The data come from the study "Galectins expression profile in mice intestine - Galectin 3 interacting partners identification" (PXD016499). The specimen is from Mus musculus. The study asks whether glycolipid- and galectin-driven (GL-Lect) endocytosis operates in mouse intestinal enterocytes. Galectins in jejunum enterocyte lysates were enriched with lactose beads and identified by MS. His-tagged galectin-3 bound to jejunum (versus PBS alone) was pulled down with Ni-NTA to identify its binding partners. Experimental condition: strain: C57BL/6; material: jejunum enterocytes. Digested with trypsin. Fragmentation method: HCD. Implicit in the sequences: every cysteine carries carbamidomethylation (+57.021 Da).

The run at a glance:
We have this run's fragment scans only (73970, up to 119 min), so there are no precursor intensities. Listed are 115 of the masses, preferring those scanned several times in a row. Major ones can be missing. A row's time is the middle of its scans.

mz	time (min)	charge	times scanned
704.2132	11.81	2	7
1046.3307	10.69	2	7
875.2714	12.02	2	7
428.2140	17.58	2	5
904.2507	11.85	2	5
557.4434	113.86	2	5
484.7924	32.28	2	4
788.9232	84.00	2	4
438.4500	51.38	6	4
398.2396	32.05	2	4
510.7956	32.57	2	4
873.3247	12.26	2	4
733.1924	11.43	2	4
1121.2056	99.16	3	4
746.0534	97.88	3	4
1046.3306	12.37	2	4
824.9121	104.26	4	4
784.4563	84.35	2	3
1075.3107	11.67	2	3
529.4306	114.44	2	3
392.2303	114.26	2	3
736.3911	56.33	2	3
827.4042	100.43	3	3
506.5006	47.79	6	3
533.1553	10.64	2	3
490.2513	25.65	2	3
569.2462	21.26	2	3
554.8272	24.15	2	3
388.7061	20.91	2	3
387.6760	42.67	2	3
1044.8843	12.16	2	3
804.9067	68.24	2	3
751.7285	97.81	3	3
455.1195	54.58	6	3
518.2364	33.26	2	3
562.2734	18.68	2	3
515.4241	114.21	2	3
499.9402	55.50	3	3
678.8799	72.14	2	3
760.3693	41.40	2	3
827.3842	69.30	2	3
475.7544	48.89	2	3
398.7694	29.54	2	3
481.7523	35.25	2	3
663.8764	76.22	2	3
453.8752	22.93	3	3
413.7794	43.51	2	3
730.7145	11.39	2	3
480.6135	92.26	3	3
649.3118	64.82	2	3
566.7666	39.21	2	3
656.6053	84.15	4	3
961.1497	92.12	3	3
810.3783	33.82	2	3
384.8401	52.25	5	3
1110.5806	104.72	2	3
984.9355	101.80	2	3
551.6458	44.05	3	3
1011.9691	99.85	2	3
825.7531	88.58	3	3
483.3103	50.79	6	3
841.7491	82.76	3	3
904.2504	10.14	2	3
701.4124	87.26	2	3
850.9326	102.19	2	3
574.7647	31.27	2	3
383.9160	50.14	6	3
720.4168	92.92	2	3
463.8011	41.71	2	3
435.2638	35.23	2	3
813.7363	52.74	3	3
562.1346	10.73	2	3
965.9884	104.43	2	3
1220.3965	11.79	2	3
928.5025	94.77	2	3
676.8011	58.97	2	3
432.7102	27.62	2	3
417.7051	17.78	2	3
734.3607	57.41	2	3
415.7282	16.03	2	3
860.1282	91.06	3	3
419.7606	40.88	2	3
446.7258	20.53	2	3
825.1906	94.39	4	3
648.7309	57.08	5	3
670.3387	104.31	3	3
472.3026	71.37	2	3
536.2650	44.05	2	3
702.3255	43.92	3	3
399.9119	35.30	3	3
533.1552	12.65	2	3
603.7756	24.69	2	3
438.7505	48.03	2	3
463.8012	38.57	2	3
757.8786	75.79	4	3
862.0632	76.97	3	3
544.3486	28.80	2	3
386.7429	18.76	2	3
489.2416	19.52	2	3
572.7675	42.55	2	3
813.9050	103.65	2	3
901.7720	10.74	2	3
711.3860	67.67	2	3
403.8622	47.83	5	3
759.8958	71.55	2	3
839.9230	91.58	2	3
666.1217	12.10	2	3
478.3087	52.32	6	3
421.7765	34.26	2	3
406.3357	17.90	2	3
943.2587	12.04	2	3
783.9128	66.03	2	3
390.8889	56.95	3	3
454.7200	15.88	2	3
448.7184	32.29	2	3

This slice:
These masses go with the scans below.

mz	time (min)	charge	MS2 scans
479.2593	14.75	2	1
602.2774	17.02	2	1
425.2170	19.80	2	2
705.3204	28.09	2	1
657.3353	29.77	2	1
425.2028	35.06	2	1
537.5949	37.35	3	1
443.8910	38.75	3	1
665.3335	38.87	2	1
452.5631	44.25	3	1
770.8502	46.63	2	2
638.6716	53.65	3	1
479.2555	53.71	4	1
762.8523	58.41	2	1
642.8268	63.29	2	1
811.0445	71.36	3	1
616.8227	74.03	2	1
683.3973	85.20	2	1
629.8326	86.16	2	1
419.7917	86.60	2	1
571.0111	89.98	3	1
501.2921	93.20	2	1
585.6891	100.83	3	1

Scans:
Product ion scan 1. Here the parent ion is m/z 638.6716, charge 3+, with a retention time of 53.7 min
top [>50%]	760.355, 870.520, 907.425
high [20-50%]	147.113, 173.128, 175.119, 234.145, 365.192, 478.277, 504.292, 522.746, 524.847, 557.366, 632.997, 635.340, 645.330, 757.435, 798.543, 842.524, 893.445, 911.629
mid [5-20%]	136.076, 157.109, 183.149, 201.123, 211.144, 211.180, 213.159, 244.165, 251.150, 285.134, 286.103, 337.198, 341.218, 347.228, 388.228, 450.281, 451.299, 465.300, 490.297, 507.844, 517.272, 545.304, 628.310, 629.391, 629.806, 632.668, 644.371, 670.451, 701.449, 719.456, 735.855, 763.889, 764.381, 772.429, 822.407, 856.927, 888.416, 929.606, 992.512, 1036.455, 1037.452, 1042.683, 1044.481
Ranked matches:
* RPYVIAGLHFDQEVNR [99%]
Peaks accounted for:
imm(Y): 136.076
y1-H2O: 157.109
y1: 175.119
int. VI: 213.159
int. LH: 251.150
int. HF: 285.134
int. VIAG: 341.218
y3: 388.228
b9++: 504.292
y4: 517.272
y8++: 522.746
y5-NH3: 628.310
parent-H2O+++: 632.668
parent-NH3+++: 632.997
b11++: 635.340
y5: 645.330
b7: 757.435
y6: 760.355
b13++: 763.889
y14-NH3++: 822.407
a8: 842.524
b8: 870.520
y7: 907.425
y8: 1044.481
Probably mixed in: AGVHIKLPLLSK/2 at m/z 638.41, with y1 147.113, y2 234.145, y3 347.228, b4 365.192, b5 478.277, y5 557.366, y6 670.451, b7 719.456, y7 798.543, y8 911.629

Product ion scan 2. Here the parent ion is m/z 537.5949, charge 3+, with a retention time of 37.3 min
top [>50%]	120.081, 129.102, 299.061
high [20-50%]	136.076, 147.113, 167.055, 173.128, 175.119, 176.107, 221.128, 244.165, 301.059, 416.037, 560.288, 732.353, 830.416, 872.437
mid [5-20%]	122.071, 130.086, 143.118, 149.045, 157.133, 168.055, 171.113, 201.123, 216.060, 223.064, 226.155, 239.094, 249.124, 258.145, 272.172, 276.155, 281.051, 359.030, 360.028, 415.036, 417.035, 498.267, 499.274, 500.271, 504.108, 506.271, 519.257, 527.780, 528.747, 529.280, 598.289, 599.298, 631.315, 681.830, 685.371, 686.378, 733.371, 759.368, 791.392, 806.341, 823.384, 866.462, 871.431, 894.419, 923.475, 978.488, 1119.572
Ranked matches:
* FTENPKAGDEFVEK [99%]
Peaks accounted for:
imm(F): 120.081
y1-H2O: 129.102
y1-NH3: 130.086
y1: 147.113
a2: 221.128
b2: 249.124
y2-H2O: 258.145
y2: 276.155
y10++: 560.288
y12++: 681.830
y13++: 732.353
y7: 823.384
y8: 894.419
y10: 1119.572

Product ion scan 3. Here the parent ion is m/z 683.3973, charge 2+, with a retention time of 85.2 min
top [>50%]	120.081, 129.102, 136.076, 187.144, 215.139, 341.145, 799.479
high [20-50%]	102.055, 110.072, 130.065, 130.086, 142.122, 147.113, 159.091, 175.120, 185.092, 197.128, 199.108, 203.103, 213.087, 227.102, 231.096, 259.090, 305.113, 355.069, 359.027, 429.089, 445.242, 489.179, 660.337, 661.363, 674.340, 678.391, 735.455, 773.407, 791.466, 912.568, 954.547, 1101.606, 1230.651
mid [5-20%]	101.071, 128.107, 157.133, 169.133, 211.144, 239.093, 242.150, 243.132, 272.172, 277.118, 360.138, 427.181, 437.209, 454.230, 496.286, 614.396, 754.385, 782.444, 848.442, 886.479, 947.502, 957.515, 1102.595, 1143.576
Ranked matches:
* [Delta:H(2)C(2)]-EANLLNAVIVQR [90%]
Peaks accounted for:
imm(Q): 101.071
imm(E): 102.055
y1: 175.120
a2: 199.108
b2: 227.102
b3: 341.145
b4-NH3: 437.209
b4: 454.230
y5: 614.396
y7-NH3: 782.444
y7: 799.479
y8: 912.568

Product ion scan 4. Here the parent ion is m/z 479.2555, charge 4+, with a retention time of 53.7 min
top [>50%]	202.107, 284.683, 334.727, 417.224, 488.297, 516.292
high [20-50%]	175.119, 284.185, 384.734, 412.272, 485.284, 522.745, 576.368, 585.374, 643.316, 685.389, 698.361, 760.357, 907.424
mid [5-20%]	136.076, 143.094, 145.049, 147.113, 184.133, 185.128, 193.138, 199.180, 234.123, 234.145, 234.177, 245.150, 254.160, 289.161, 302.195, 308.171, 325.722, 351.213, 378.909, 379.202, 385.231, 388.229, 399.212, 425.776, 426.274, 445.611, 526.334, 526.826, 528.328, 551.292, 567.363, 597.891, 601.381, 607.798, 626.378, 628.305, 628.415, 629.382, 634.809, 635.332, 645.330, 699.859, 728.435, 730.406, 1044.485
The same neutral mass as scan 1, at another charge and at about the same time. Shared peaks include that scan's y1, y3, y5, y6, y7, y8 and y8++.
Ranked matches:
* RPYVIAGLHFDQEVNR [99%]
Peaks accounted for:
imm(Y): 136.076
y1: 175.119
b2: 254.160
y2: 289.161
int. GLH: 308.171
y3: 388.229
b3-H2O: 399.212
b3: 417.224
a4: 488.297
b4: 516.292
y8++: 522.745
a5: 601.381
y10++: 607.798
y5-NH3: 628.305
b5: 629.382
y11-NH3++: 634.809
y11++: 643.316
y5: 645.330
y12++: 699.859
y6: 760.357
y7: 907.424
y8: 1044.485

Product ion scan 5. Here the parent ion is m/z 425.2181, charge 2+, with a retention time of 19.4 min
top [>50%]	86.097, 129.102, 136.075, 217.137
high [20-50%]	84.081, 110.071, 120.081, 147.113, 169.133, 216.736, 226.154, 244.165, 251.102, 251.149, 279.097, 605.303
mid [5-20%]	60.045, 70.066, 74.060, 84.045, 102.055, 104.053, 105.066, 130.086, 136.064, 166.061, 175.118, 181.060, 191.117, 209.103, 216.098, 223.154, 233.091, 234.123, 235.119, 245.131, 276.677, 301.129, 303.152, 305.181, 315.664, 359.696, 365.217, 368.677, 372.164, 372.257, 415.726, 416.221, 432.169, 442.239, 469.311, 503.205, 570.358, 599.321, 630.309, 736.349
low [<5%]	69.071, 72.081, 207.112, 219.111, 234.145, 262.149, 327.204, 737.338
Ranked matches:
* IMYHASK [99%]
Peaks accounted for:
imm(S): 60.045
imm(K-NH3): 84.081
imm(L/I): 86.097
imm(M): 104.053
imm(H): 110.071
y1-H2O: 129.102
y1-NH3: 130.086
imm(Y): 136.075
y1: 147.113
a2: 217.137
y2: 234.145
b2: 245.131
y5++: 303.152
y3: 305.181
y6++: 368.677
int. YHA: 372.164
int. MYH: 432.169
y4: 442.239
int. MYHA: 503.205
y5: 605.303
y6: 736.349

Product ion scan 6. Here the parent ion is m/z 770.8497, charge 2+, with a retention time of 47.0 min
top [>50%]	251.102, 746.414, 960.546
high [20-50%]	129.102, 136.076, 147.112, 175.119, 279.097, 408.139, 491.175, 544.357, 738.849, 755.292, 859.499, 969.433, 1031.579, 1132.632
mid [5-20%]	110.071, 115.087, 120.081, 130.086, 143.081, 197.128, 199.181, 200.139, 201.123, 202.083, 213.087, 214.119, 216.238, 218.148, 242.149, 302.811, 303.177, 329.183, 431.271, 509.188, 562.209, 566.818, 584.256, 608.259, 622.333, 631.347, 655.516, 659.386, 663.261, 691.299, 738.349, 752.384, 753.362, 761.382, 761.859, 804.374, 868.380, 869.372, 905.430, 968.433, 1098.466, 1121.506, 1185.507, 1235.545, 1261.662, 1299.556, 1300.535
Ranked matches:
* AAVNSETLM[Oxidation]CCLR [99%]
Peaks accounted for:
a2: 115.087
b2: 143.081
y1: 175.119
b3: 242.149
y9-H2O++: 584.256
y4: 608.259
y11-NH3++: 691.299
parent-CH4SO++: 738.849
y5: 755.292
y6: 868.380
y7-CH4SO: 905.430
y7: 969.433
y8: 1098.466
y9-CH4SO: 1121.506
y9: 1185.507
y10-CH4SO: 1235.545
y10: 1299.556

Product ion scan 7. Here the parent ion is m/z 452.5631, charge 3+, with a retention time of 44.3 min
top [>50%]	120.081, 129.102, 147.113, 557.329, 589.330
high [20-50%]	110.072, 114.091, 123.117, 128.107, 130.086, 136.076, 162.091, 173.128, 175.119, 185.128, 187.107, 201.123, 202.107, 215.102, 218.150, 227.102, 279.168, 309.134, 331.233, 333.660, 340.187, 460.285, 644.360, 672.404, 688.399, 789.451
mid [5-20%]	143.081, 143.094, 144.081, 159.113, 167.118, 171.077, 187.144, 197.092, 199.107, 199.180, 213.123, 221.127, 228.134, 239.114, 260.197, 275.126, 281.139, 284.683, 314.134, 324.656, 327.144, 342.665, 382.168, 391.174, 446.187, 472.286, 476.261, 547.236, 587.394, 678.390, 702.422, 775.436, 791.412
Ranked matches:
* [Acetyl]-FHHTFSPEIAK [60%]
Peaks accounted for:
imm(H): 110.072
imm(F): 120.081
y1-H2O: 129.102
y1-NH3: 130.086
y1: 147.113
a1: 162.091
y2-NH3: 201.123
y2: 218.150
y5++: 279.168
b2-H2O: 309.134
int. SPE: 314.134
b2: 327.144
y3: 331.233
int. PEI: 340.187
b6-H2O++: 391.174
b4-H2O: 547.236
y5: 557.329
y6: 644.360

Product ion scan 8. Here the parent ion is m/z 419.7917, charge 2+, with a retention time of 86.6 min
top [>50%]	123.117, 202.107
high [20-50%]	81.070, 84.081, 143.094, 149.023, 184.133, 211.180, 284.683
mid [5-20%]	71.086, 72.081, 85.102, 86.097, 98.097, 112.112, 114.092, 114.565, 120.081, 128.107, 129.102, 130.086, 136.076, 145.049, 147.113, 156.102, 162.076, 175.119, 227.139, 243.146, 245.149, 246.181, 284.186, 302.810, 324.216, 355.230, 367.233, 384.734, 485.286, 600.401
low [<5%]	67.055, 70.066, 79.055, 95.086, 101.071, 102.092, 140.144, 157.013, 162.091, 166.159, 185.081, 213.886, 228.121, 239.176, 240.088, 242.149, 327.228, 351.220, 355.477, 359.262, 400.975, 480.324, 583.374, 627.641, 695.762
Ranked matches:
* [Delta:H(2)C(2)]-LVQLLVK [60%]
Peaks accounted for:
imm(V): 72.081
imm(K-NH3): 84.081
imm(L/I): 86.097
imm(Q): 101.071
a1: 112.112
y1-H2O: 129.102
y1-NH3: 130.086
y1: 147.113
a2: 211.180
b2: 239.176
y2: 246.181
y3: 359.262
b3: 367.233
b4: 480.324
y5-NH3: 583.374
y5: 600.401

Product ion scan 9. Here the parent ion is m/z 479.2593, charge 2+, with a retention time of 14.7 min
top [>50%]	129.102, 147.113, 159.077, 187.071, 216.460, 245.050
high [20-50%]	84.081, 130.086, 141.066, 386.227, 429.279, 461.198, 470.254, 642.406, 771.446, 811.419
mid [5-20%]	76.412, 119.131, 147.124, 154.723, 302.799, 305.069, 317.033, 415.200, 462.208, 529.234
Ranked matches:
* GEEGRPGKK [98%]
Peaks accounted for:
imm(K-NH3): 84.081
y1-H2O: 129.102
y1-NH3: 130.086
y1: 147.113
a2: 159.077
b2: 187.071
y7++: 386.227
y4: 429.279
parent-H2O++: 470.254
b5: 529.234
y6: 642.406
y7: 771.446

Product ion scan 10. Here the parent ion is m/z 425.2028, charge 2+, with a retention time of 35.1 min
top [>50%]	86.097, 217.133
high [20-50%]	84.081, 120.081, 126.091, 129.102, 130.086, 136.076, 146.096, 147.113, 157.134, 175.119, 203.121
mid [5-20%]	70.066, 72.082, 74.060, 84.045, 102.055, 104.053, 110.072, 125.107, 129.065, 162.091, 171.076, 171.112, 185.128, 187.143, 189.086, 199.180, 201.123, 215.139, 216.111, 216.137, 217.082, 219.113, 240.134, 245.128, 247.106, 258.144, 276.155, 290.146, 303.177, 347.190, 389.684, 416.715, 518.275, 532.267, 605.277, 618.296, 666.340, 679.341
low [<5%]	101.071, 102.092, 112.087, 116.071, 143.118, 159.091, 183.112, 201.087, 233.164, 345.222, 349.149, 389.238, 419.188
Ranked matches: unassigned

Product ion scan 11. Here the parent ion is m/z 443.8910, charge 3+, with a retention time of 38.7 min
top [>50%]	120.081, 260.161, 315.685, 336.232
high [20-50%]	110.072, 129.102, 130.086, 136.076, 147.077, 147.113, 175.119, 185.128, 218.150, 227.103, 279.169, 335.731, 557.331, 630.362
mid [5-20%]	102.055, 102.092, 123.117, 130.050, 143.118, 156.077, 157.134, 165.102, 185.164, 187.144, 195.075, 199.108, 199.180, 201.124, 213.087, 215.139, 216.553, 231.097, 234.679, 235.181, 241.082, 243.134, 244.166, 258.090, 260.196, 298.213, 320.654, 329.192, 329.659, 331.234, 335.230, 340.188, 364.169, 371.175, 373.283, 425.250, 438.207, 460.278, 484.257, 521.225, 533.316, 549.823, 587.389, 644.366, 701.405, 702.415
Ranked matches:
* FH[Oxidation]HTFSPEIAK [40%]
* FHH[Oxidation]TFSPEIAK [30%]
Peaks accounted for, taking the likeliest candidate:
imm(E): 102.055
imm(H): 110.072
imm(F): 120.081
y1-H2O: 129.102
y1-NH3: 130.086
y1: 147.113
y2-NH3: 201.124
y2: 218.150
y5++: 279.169
y3: 331.234
int. PEI: 340.188
y4: 460.278
b4-H2O: 521.225
y5: 557.331
y6: 644.366

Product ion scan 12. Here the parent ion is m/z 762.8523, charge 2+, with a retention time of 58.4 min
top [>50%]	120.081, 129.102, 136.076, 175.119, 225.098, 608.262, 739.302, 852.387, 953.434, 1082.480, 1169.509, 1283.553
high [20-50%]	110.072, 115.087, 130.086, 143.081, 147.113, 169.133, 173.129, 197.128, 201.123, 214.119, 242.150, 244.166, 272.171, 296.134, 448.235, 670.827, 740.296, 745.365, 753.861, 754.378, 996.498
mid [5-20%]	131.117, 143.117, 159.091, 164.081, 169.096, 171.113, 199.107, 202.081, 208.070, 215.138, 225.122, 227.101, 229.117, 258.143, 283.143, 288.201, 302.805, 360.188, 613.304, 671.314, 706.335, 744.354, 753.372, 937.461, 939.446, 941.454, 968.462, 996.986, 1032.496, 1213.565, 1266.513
Relative to scan 6, the neutral mass is about 15.99 Da lighter. The peaks in common include scan 6's b2, b3, y1 and y4. Shifted by that mass: that scan's y5 to 739.302, y6 to 852.387, y7 to 953.434, y8 to 1082.480, y9 to 1169.509.
Ranked matches:
* AAVNSETLMCCLR [99%]
Peaks accounted for:
a2: 115.087
b2: 143.081
int. AV-CO: 143.117
int. AV: 171.113
y1: 175.119
int. TL-H2O: 197.128
int. NS: 202.081
int. VN: 214.119
int. TL: 215.138
b3: 242.150
y2: 288.201
y3: 448.235
y4: 608.262
y5: 739.302
y6: 852.387
y7: 953.434
y8: 1082.480
y9: 1169.509
y10: 1283.553

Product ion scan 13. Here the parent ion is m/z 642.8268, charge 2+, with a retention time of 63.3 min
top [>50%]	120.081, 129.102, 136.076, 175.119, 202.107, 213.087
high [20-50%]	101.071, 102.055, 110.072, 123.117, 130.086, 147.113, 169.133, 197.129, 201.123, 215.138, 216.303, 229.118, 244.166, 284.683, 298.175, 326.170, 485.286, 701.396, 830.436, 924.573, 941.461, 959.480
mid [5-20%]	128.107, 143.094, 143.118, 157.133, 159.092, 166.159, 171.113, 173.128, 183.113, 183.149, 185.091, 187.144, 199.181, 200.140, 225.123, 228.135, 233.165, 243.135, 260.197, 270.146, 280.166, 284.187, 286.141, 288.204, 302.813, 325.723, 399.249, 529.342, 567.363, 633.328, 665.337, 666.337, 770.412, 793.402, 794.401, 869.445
Ranked matches:
* [Delta:H(2)C(2)]-EGLEEGDQILR [90%]
Peaks accounted for:
imm(Q): 101.071
imm(E): 102.055
y1: 175.119
a2: 185.091
b2: 213.087
y2: 288.204
a3: 298.175
b3: 326.170
y4: 529.342
y6: 701.396
y7: 830.436
y8-H2O: 941.461
y8: 959.480

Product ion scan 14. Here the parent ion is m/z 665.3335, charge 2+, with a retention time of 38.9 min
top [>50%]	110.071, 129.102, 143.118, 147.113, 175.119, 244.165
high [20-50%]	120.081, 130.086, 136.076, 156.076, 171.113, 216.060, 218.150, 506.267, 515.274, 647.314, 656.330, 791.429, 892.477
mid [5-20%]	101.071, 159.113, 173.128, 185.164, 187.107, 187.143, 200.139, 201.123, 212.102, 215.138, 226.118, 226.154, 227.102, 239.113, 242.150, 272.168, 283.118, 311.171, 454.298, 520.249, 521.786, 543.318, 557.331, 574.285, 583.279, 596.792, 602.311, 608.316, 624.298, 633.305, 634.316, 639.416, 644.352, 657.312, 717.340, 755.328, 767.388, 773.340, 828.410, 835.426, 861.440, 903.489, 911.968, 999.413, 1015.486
Ranked matches:
* FH[Oxidation]HTFSPEIAK [70%]
Peaks accounted for:
imm(H): 110.071
imm(F): 120.081
y1-H2O: 129.102
y1-NH3: 130.086
y1: 147.113
y2-H2O: 200.139
y2-NH3: 201.123
y2: 218.150
b2-H2O: 283.118
y9-H2O++: 506.267
y9++: 515.274
y5: 557.331
b10-H2O++: 583.279
y6: 644.352
parent-H2O++: 656.330
b6-H2O: 755.328
b6: 773.340
y7: 791.429
y8: 892.477
b8: 999.413

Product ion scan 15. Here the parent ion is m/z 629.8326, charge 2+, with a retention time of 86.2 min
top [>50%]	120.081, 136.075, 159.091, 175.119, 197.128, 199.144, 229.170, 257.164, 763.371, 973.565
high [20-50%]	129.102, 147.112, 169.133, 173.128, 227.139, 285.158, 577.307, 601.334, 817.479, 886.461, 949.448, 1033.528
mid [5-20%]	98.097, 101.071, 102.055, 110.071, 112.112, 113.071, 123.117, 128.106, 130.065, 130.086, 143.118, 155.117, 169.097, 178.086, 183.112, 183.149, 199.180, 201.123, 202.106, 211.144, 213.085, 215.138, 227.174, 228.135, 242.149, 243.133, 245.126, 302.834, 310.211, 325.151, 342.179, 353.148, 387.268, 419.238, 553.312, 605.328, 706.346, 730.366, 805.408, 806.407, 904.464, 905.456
Ranked matches:
* [Delta:H(2)C(2)]-LGIWGEGTPFR [85%]
Peaks accounted for:
imm(E): 102.055
a1: 112.112
imm(F): 120.081
imm(W): 159.091
a2: 169.133
y1: 175.119
b2: 197.128
b3: 310.211
y3: 419.238
b5: 553.312
y5: 577.307
y6: 706.346
y7: 763.371
y8: 949.448

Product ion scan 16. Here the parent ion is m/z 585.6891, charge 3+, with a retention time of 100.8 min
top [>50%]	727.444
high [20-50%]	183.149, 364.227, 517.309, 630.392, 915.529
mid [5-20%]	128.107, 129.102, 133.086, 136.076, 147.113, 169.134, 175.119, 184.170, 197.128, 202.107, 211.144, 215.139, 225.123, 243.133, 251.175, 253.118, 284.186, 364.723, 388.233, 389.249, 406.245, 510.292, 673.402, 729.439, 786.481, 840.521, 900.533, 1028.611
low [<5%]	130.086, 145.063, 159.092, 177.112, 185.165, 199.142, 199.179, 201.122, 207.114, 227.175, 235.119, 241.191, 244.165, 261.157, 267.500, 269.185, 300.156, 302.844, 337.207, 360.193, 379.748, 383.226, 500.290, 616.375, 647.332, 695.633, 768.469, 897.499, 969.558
Ranked matches: none found

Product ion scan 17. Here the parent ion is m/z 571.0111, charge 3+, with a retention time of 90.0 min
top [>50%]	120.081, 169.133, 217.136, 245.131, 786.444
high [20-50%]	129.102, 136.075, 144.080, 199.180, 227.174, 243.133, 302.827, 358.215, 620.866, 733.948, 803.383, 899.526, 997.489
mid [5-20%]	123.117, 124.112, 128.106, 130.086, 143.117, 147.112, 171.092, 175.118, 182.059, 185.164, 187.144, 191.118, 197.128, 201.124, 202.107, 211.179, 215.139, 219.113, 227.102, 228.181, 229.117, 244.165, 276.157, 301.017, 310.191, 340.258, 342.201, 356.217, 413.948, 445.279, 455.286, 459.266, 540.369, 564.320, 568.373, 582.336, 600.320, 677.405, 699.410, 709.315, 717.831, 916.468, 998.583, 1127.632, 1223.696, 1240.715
Ranked matches:
* LMLLLEVISGERLPK [99%]
Peaks accounted for:
y1-H2O: 129.102
y1-NH3: 130.086
y1: 147.112
a2: 217.136
y2: 244.165
b2: 245.131
int. LLL: 340.258
int. LEV: 342.201
int. LLE: 356.217
b3: 358.215
int. LLEV: 455.286
y10++: 564.320
y11++: 620.866
y12++: 677.405
y6: 699.410
y13++: 733.948
y7: 786.444
y8: 899.526
y9: 998.583
y10: 1127.632
y11-NH3: 1223.696
y11: 1240.715

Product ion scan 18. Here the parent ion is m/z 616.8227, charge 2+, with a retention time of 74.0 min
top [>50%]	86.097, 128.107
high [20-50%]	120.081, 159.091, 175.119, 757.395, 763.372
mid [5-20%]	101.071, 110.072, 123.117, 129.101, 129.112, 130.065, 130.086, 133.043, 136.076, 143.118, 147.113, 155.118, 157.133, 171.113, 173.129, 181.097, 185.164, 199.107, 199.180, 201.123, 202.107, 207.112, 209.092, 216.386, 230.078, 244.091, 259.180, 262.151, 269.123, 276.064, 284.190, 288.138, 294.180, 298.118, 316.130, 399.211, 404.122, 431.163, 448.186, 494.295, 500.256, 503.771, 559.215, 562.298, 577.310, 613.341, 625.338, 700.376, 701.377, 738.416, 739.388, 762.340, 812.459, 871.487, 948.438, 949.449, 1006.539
Against scan 15, the neutral mass is about 26.02 Da lighter. The peaks in common include that scan's y1, y5, y7 and y8. Shifted by that mass: scan 15's b2 to 171.113.
Ranked matches:
* LGIWGEGTPFR [98%]
Peaks accounted for:
imm(L/I): 86.097
imm(F): 120.081
imm(R): 129.112
a2: 143.118
imm(W): 159.091
b2: 171.113
y1: 175.119
int. GEG: 244.091
y5: 577.310
y7: 763.372
y8: 949.449

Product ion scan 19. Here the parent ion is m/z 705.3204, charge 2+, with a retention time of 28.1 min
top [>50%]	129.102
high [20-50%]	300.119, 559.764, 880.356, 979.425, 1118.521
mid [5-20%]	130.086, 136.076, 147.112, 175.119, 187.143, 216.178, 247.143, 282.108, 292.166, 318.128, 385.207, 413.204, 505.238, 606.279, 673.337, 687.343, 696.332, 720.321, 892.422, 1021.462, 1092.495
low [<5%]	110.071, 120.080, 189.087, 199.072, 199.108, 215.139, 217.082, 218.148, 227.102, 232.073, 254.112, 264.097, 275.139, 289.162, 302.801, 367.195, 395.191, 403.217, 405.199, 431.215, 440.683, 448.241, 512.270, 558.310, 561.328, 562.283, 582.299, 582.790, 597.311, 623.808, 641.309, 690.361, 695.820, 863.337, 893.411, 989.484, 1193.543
Ranked matches:
* ESTIVCNTSEGGR [99%]
Peaks accounted for:
y1: 175.119
a2: 189.087
b2-H2O: 199.072
b2: 217.082
y3: 289.162
b3-H2O: 300.119
b3: 318.128
a4: 403.217
b4-H2O: 413.204
b4: 431.215
y8++: 440.683
y5: 505.238
b5-H2O: 512.270
y6: 606.279
y7: 720.321
y8-NH3: 863.337
y8: 880.356
y9: 979.425
y10: 1092.495
y11: 1193.543

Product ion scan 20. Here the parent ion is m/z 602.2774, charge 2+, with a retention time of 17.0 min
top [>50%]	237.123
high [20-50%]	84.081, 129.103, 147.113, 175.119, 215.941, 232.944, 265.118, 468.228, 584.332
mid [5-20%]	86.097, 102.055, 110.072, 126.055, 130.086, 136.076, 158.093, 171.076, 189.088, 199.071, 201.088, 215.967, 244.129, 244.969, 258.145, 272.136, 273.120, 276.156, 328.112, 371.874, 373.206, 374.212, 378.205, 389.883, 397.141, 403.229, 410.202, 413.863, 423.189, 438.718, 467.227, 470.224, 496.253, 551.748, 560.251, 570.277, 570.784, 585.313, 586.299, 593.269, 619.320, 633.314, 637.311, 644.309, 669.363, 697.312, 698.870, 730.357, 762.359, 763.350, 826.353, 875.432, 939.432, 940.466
Ranked matches:
* TYLEHHM[Oxidation]EK [99%]
Peaks accounted for:
imm(K-NH3): 84.081
imm(L/I): 86.097
imm(E): 102.055
imm(H): 110.072
y1-H2O: 129.103
y1-NH3: 130.086
imm(Y): 136.076
y1: 147.113
a2: 237.123
y2-H2O: 258.145
b2: 265.118
y2: 276.156
b3: 378.205
y3: 423.189
y7++: 470.224
y4-CH4SO: 496.253
y8++: 551.748
y4: 560.251
parent-CH4SO++: 570.277
parent-CH4SO++ iso1: 570.784
parent-H2O++: 593.269
y5-CH4SO: 633.314
b5: 644.309
y5: 697.312
y6-CH4SO: 762.359
b6-H2O: 763.350
y6: 826.353
y7: 939.432

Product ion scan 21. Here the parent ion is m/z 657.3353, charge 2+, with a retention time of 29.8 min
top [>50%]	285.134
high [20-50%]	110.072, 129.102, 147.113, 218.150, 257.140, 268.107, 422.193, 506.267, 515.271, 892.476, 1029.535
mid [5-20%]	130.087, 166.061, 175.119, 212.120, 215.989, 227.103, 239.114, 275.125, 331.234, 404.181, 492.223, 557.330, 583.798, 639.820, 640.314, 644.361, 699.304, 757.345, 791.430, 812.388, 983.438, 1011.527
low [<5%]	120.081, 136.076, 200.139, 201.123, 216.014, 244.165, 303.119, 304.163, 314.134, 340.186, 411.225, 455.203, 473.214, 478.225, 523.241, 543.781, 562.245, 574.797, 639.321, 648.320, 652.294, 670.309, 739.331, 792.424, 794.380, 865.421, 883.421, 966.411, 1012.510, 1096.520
Ranked matches:
* FHHTFSPEIAK [99%]
Peaks accounted for:
imm(H): 110.072
imm(F): 120.081
y1-H2O: 129.102
y1-NH3: 130.087
y1: 147.113
y2-H2O: 200.139
y2-NH3: 201.123
y2: 218.150
int. PE: 227.103
int. HT: 239.114
a2: 257.140
int. HH: 275.125
b2: 285.134
int. SPE: 314.134
y3: 331.234
int. PEI: 340.186
b3-H2O: 404.181
int. PEIA: 411.225
b3: 422.193
int. HTFS: 473.214
b8++: 492.223
y9-H2O++: 506.267
y9++: 515.271
b4: 523.241
y5: 557.330
y10-H2O++: 574.797
y10++: 583.798
y6: 644.361
b5-H2O: 652.294
b5: 670.309
b6-H2O: 739.331
b6: 757.345
y7: 791.430
y8: 892.476
b8: 983.438
y9-H2O: 1011.527
y9-NH3: 1012.510
y9: 1029.535
b9: 1096.520

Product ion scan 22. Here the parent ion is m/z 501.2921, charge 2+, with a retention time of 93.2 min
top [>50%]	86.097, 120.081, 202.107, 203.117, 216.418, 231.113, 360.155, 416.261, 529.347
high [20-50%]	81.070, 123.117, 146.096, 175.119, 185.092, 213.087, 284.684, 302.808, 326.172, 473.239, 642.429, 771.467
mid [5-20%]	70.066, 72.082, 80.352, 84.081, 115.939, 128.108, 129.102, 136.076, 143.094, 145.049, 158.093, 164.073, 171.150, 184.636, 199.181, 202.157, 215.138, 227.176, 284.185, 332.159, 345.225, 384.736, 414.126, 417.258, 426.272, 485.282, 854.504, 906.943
Ranked matches:
* [Delta:H(2)C(2)]-FGELLAAVR [70%]
Peaks accounted for:
imm(V): 72.082
imm(L/I): 86.097
imm(F): 120.081
a1: 146.096
y1-NH3: 158.093
y1: 175.119
int. LL-CO: 199.181
a2: 203.117
int. LL: 227.176
b2: 231.113
a3: 332.159
y3: 345.225
b3: 360.155
y4: 416.261
b4: 473.239
y5: 529.347
y6: 642.429
y7: 771.467

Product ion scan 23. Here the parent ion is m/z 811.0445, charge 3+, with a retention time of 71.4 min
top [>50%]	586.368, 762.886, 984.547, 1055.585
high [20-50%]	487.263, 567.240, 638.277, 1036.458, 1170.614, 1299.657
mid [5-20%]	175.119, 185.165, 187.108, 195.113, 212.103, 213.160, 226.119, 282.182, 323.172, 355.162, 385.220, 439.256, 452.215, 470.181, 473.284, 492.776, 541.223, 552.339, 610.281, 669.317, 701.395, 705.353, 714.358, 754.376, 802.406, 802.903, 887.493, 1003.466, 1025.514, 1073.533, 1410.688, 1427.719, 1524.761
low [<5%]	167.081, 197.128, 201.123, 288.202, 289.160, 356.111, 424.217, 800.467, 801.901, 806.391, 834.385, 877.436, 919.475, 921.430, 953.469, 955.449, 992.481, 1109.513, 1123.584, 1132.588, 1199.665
Ranked matches:
* DVPNPNQVDDDDEGFRFNPLK [60%]
Peaks accounted for:
a2: 187.108
y11++: 669.317
y17++: 1003.466

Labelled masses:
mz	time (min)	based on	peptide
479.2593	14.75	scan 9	GEEGRPGKK
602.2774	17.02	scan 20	TYLEHHM[Oxidation]EK
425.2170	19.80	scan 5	IMYHASK
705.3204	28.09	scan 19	ESTIVCNTSEGGR
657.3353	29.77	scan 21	FHHTFSPEIAK
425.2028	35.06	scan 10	no label
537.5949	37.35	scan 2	FTENPKAGDEFVEK
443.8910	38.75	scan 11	FH[Oxidation]HTFSPEIAK (only a guess)
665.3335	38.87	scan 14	FH[Oxidation]HTFSPEIAK (uncertain)
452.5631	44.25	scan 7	[Acetyl]-FHHTFSPEIAK (uncertain)
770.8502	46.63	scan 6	AAVNSETLM[Oxidation]CCLR
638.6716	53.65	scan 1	RPYVIAGLHFDQEVNR
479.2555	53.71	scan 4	RPYVIAGLHFDQEVNR
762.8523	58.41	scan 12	AAVNSETLMCCLR
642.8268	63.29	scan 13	[Delta:H(2)C(2)]-EGLEEGDQILR
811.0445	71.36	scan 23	DVPNPNQVDDDDEGFRFNPLK (uncertain)
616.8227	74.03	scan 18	LGIWGEGTPFR
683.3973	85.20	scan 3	[Delta:H(2)C(2)]-EANLLNAVIVQR
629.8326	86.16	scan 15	[Delta:H(2)C(2)]-LGIWGEGTPFR
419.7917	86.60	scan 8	[Delta:H(2)C(2)]-LVQLLVK (uncertain)
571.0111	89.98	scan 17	LMLLLEVISGERLPK
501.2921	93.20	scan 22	[Delta:H(2)C(2)]-FGELLAAVR (uncertain)
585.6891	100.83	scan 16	no label